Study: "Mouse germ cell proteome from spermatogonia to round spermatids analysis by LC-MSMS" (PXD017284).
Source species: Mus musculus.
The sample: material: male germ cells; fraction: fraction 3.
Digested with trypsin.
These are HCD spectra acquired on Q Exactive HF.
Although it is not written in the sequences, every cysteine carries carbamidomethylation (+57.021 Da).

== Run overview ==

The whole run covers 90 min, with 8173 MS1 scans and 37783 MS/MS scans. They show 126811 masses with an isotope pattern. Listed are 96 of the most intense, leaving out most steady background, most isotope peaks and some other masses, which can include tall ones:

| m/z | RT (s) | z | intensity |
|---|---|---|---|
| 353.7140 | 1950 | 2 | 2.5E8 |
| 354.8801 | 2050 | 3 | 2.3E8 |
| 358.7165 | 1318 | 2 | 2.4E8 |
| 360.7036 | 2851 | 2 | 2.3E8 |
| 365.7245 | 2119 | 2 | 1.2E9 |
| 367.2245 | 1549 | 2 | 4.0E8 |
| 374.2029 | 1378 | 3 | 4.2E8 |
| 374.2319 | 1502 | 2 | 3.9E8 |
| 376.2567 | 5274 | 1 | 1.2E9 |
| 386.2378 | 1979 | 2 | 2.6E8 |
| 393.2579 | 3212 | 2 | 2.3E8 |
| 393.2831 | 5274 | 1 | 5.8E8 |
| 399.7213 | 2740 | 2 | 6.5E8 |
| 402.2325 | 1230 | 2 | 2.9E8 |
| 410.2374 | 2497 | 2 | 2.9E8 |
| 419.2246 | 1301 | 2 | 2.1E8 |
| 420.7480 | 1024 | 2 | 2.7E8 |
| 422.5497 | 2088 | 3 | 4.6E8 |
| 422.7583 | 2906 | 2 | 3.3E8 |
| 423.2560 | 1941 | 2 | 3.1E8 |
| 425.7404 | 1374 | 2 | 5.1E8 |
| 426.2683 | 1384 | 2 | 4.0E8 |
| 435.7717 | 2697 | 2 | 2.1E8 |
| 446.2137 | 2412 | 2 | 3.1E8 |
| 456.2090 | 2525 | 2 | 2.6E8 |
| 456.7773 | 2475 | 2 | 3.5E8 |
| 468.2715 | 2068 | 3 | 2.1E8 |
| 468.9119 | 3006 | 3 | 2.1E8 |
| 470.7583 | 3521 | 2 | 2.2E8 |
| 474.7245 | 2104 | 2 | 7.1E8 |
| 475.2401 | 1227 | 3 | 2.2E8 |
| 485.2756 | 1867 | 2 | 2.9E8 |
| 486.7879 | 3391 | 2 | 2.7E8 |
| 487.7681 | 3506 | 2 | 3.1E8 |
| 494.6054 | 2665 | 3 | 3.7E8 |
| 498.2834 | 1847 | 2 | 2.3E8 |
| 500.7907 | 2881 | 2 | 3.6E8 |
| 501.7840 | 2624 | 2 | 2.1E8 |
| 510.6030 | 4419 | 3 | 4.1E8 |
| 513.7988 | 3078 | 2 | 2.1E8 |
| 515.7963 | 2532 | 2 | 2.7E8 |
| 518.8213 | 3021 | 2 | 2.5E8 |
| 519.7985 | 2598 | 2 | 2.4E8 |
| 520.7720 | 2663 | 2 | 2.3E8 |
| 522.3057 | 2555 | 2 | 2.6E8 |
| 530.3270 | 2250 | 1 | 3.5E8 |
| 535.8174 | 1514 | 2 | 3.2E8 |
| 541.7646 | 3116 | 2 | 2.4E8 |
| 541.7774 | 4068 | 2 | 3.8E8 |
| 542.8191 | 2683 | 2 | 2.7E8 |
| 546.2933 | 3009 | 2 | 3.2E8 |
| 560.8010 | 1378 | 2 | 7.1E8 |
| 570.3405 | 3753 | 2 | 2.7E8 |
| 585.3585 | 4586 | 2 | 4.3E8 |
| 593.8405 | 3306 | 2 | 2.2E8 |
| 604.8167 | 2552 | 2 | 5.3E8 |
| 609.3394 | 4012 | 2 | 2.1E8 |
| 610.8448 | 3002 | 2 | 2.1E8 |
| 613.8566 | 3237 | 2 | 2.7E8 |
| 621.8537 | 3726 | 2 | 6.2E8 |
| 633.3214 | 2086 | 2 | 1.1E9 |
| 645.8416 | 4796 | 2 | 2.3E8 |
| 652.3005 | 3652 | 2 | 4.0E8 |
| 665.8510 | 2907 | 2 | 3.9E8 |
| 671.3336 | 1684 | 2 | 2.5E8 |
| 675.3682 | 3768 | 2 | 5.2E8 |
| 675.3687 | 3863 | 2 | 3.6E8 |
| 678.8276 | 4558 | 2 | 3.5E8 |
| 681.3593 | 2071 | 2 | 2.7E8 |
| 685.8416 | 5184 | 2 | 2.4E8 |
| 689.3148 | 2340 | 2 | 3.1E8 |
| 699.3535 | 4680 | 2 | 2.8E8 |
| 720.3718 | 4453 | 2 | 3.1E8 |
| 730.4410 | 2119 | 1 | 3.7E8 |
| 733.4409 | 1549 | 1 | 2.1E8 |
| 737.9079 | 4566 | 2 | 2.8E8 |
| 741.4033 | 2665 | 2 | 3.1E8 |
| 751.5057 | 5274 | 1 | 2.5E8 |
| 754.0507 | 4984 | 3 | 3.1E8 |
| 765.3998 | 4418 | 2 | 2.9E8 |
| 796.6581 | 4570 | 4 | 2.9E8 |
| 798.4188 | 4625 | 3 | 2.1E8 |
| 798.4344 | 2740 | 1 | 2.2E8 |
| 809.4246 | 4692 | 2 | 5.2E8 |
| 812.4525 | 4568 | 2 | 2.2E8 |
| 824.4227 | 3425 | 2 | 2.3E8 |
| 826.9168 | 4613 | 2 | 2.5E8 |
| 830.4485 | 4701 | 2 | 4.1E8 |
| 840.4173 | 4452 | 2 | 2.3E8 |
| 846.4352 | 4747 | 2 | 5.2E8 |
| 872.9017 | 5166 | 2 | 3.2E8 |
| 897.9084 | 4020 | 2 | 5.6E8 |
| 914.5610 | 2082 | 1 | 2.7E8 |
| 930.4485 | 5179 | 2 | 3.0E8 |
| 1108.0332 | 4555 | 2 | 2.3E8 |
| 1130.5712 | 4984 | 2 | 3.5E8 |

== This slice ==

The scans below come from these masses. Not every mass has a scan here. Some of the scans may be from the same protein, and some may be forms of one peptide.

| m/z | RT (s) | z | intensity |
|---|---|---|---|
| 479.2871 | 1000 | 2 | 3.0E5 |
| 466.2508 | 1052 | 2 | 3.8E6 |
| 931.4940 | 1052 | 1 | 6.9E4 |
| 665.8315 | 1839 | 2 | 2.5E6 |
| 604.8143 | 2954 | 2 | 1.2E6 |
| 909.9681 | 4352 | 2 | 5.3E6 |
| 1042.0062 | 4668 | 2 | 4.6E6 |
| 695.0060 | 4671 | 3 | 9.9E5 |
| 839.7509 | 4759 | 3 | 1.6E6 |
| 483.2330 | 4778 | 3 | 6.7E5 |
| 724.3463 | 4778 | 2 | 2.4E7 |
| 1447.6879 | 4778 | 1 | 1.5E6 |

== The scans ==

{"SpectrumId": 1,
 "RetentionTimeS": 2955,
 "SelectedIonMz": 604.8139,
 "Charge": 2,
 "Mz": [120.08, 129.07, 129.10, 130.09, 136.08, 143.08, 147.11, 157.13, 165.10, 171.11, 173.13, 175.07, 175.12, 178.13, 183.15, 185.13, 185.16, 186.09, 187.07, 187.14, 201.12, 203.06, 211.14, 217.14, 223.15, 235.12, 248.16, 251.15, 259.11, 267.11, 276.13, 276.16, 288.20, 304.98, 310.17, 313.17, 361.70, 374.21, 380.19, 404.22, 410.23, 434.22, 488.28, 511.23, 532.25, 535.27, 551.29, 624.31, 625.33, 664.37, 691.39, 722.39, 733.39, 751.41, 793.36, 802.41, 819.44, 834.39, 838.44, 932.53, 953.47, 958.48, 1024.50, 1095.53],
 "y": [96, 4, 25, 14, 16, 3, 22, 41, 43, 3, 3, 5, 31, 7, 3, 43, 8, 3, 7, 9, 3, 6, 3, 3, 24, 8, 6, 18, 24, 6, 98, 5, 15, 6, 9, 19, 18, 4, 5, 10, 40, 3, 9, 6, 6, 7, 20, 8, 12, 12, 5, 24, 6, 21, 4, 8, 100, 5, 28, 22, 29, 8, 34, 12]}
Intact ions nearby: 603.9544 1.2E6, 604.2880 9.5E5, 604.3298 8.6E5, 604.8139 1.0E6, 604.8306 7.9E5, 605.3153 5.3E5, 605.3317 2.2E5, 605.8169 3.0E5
Explained peaks: 120.08 is imm F | 157.13 is a2 | 175.12 is y1 | 185.13 is b2 | 404.22 is y3 | 551.29 is y4 | 664.37 is y5 | 733.39 is y6-H2O | 751.41 is y6 | 838.44 is y7 | 953.47 is y8 | 1024.50 is y9 | 1095.53 is y10
Match: LAAN(+0.98)SSLFTQR (0.99)

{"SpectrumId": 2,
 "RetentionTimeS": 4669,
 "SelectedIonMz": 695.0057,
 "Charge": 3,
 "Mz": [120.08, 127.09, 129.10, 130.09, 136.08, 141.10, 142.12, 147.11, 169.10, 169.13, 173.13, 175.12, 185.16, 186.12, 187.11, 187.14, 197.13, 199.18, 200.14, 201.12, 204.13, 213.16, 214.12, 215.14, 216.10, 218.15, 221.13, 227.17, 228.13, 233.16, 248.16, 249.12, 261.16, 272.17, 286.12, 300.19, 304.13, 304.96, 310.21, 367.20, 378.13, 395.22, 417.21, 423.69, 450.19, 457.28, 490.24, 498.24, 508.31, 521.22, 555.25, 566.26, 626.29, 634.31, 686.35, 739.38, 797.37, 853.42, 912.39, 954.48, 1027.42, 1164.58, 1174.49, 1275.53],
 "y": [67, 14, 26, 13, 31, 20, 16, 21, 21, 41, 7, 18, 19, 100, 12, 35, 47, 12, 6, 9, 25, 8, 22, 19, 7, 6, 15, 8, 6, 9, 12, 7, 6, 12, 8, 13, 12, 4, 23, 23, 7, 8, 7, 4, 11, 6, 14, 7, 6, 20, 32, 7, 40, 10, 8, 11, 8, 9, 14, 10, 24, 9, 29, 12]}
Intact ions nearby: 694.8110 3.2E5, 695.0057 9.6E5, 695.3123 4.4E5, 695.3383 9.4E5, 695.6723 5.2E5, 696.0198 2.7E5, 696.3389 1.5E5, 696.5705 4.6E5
Explained peaks: 120.08 is imm F | 129.10 is y1-H2O | 130.09 is y1-NH3 | 136.08 is imm Y | 147.11 is y1 | 186.12 is a2 | 187.11 is y2-NH3 | 204.13 is y2 | 214.12 is b2 | 310.21 is internal PVL | 367.20 is y3 | 457.28 is internal PVLF | 498.24 is y4 | 555.25 is y5 | 626.29 is y6 | 686.35 is internal PVLFND | 739.38 is y7 | 853.42 is y8
Match: NVPVLFNDTETNLAGMYGK (0.99)

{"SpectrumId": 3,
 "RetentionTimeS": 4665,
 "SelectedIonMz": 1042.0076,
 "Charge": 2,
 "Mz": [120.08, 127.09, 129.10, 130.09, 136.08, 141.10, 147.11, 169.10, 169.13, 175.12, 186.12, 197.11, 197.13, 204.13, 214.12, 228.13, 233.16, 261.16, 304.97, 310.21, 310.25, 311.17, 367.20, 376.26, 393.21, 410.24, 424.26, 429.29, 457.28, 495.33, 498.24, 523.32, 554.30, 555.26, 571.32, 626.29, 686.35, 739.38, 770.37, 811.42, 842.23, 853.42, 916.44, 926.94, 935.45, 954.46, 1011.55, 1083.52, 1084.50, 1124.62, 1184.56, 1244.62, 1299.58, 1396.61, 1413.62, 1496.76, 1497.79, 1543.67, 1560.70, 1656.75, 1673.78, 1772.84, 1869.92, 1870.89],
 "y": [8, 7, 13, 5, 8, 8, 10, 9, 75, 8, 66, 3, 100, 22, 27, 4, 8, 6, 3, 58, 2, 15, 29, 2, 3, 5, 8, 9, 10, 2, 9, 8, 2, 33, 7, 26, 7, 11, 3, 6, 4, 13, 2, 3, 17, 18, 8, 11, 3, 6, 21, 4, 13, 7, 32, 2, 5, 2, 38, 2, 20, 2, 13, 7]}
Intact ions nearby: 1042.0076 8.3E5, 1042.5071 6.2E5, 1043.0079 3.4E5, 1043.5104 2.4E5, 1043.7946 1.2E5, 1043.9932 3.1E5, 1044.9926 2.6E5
The same neutral mass as scan 2, in a different charge state and at about the same time. Recurring here: that scan's y1, y2, y3, y4, y5, y6, y7 and y8.
Explained peaks: 120.08 is imm F | 129.10 is y1-H2O | 130.09 is y1-NH3 | 136.08 is imm Y | 147.11 is y1 | 169.13 is internal VP-CO | 186.12 is a2 | 197.13 is internal VP | 204.13 is y2 | 214.12 is b2 | 228.13 is internal NL | 233.16 is internal LF-CO | 261.16 is internal LF | 310.21 is internal PVL | 311.17 is b3 | 367.20 is y3 | 393.21 is b4-NH3 | 410.24 is b4 | 457.28 is internal PVLF | 495.33 is a5 | 498.24 is y4 | 523.32 is b5 | 555.26 is y5 | 571.32 is internal PVLFN | 626.29 is y6 | 739.38 is y7 | 853.42 is y8 | 926.94 is y17-NH3^2 | 935.45 is y17^2 | 954.46 is y9 | 1083.52 is y10 | 1184.56 is y11 | 1299.58 is y12 | 1396.61 is y13-NH3 | 1413.62 is y13 | 1543.67 is y14-NH3 | 1560.70 is y14 | 1656.75 is y15-NH3 | 1673.78 is y15 | 1772.84 is y16 | 1869.92 is y17
Match: NVPVLFNDTETNLAGMYGK (0.99)

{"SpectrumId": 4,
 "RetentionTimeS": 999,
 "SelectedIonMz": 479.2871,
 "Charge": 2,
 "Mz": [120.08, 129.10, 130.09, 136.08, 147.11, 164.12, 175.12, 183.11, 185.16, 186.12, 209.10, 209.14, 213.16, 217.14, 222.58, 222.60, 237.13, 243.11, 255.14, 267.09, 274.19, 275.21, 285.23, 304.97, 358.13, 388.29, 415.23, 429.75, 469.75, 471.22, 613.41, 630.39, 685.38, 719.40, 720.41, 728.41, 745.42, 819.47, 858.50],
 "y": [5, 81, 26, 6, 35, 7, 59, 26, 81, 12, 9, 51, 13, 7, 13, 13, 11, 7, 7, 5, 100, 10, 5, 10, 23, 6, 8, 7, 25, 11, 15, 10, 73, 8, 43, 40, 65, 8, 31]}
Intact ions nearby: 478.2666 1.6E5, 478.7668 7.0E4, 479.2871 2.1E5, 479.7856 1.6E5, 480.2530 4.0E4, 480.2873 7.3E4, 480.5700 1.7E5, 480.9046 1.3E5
Explained peaks: 129.10 is y1-H2O | 130.09 is y1-NH3 | 147.11 is y1 | 185.16 is a2 | 213.16 is b2 | 275.21 is y2 | 358.13 is internal DNQ | 388.29 is y3 | 429.75 is y7^2 | 471.22 is internal LDNQ | 630.39 is y5 | 745.42 is y6 | 858.50 is y7
Match: VLDNQIKK (0.99)

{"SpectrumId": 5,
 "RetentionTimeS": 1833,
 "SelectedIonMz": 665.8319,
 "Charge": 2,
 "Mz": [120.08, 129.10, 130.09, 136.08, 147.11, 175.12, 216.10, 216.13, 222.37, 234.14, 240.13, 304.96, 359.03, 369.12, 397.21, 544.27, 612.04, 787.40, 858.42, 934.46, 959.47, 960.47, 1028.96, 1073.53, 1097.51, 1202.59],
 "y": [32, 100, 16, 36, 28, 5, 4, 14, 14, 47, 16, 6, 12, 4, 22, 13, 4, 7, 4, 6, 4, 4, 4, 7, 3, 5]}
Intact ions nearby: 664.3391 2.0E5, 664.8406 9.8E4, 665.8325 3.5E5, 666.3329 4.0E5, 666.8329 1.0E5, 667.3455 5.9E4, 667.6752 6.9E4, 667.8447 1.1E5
Explained peaks: 120.08 is imm F | 129.10 is y1-H2O | 130.09 is y1-NH3 | 136.08 is imm Y | 147.11 is y1 | 216.10 is internal NT | 216.13 is y2-H2O | 234.14 is y2 | 240.13 is b2-H2O | 397.21 is y3 | 544.27 is y4 | 787.40 is b7 | 858.42 is y7 | 934.46 is b8 | 959.47 is y8 | 960.47 is y8+i | 1073.53 is y9 | 1097.51 is b9 | 1202.59 is y10
Match: KENTSNIFYSK (0.99)

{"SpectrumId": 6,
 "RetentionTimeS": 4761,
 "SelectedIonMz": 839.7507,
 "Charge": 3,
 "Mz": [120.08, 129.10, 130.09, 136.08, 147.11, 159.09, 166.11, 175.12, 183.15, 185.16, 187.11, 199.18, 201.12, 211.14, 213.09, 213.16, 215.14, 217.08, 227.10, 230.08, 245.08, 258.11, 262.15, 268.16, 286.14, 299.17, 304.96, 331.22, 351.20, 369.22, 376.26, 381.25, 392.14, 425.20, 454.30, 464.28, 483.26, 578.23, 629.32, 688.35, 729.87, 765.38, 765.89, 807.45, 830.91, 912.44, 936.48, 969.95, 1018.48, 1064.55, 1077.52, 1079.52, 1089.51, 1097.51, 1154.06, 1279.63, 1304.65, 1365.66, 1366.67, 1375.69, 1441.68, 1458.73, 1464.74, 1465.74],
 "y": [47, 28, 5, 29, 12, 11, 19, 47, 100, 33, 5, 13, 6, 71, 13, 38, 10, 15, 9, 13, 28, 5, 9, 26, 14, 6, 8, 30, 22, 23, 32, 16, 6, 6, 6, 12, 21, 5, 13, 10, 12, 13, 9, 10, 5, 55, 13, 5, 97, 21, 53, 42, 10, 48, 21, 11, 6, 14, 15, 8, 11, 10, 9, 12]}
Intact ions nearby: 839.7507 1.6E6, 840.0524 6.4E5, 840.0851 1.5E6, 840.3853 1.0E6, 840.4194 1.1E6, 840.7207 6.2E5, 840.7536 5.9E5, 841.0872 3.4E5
Explained peaks: 136.08 is imm Y | 166.11 is y2^2 | 175.12 is y1 | 183.15 is a2 | 201.12 is internal TV | 211.14 is b2 | 213.09 is internal PD | 215.14 is internal LT | 217.08 is internal ED-CO | 227.10 is internal PE | 245.08 is internal ED | 268.16 is internal PIG | 331.22 is y2 | 381.25 is b4 | 464.28 is b5-H2O | 578.23 is internal PDYMA | 729.87 is y12^2 | 765.38 is y13^2 | 830.91 is y14^2 | 912.44 is y15^2 | 969.95 is y16^2 | 1018.48 is y17^2 | 1097.51 is y19^2 | 1154.06 is y20^2 | 1366.67 is b13-H2O | 1458.73 is y12
Match: LPIGTPDYMAPEVLTVMNEDRR (0.99)
Probably co-isolated: VIVSDVQESFIWVR, charge 2, m/z 838.95; its peaks: 213.16 is b2 | 807.45 is y6 | 936.48 is y7 | 1064.55 is y8 | 1464.74 is y12

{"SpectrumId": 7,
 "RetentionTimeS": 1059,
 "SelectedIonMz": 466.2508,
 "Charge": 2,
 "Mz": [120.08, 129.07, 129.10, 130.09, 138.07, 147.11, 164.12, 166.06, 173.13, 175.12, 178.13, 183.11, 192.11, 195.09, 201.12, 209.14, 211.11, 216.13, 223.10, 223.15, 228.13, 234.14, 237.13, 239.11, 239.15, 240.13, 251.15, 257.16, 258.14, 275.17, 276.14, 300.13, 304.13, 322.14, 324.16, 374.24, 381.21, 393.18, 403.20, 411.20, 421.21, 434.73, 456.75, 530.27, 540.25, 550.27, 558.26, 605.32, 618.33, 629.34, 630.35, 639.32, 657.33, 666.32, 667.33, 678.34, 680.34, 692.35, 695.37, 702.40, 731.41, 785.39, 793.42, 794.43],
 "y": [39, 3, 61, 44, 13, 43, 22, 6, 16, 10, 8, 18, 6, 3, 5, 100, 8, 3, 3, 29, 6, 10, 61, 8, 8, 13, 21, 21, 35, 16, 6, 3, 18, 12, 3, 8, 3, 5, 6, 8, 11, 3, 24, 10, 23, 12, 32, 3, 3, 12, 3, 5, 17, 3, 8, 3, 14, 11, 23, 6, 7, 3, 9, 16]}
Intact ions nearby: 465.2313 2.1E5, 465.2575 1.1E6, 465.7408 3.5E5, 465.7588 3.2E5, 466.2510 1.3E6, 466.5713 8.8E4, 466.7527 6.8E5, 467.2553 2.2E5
Explained peaks: 120.08 is imm F | 129.10 is y1-H2O | 130.09 is y1-NH3 | 147.11 is y1 | 209.14 is a2 | 228.13 is internal VQ | 237.13 is b2 | 257.16 is y2-H2O | 258.14 is y2-NH3 | 275.17 is y2 | 304.13 is internal SSF-H2O | 322.14 is internal SSF | 324.16 is b3 | 374.24 is y3 | 393.18 is b4-H2O | 411.20 is b4 | 421.21 is internal VSSF | 530.27 is a5 | 540.25 is b5-H2O | 558.26 is b5 | 629.34 is a6 | 639.32 is b6-H2O | 657.33 is b6 | 678.34 is y6-NH3 | 695.37 is y6 | 785.39 is b7 | 794.43 is y7
Match: HVSSFVQK (0.99)

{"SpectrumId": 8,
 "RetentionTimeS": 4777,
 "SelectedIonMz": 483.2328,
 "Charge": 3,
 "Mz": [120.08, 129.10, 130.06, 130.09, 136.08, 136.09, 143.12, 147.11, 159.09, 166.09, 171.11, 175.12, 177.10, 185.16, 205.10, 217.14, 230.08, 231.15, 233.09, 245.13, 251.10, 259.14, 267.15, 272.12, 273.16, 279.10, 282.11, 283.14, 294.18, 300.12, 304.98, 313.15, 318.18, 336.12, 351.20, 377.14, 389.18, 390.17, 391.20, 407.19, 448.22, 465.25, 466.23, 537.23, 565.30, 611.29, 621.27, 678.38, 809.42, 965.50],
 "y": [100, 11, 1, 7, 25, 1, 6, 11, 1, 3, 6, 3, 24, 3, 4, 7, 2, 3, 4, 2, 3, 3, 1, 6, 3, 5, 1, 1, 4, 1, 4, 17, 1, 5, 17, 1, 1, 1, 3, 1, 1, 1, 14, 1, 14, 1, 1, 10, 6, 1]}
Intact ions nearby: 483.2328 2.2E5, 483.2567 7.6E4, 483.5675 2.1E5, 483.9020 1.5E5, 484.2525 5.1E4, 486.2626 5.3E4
Explained peaks: 120.08 is imm F | 129.10 is y1-H2O | 130.09 is y1-NH3 | 136.08 is imm Y | 147.11 is y1 | 177.10 is a2 | 205.10 is b2 | 217.14 is internal ML-CO | 245.13 is internal ML | 251.10 is internal YD-CO | 272.12 is internal DGV | 279.10 is internal YD | 294.18 is y2 | 336.12 is internal YDG | 351.20 is y3 | 448.22 is y4-H2O | 466.23 is y4 | 565.30 is y5 | 621.27 is b6-H2O | 678.38 is y6 | 809.42 is y7 | 965.50 is y9
Match: GFYDGVMLVDGFK (0.99)

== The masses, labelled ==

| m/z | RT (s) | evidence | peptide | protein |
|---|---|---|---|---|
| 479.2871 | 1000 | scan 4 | VLDNQIKK | Cit |
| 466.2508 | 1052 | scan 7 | HVSSFVQK | Cit |
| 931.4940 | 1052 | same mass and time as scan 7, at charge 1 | HVSSFVQK | Cit |
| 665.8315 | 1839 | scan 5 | KENTSNIFYSK | Golga5 |
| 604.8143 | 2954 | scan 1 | LAAN(+0.98)SSLFTQR | Cit |
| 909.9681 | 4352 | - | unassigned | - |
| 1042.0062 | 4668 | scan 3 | NVPVLFNDTETNLAGMYGK | Golga5 |
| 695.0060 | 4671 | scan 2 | NVPVLFNDTETNLAGMYGK | Golga5 |
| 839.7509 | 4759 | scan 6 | LPIGTPDYMAPEVLTVMNEDRR | Cit |
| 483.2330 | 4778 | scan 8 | GFYDGVMLVDGFK | Lars1 |
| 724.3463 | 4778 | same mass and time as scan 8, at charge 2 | GFYDGVMLVDGFK | Lars1 |
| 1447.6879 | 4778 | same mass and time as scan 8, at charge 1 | GFYDGVMLVDGFK | Lars1 |

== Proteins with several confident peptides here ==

- Scans 1, 4, 6 and 7: 4 peptides of Citron Rho-interacting kinase (Cit, P49025). These scans cover residues 72-79, 255-276, 768-775 and 831-841 of its 2055 residues.
- Scans 2, 3 and 5: 2 peptides of Golgin subfamily A member 5 (Golga5, Q9QYE6). These scans cover residues 28-38 and 652-670 of its 729 residues.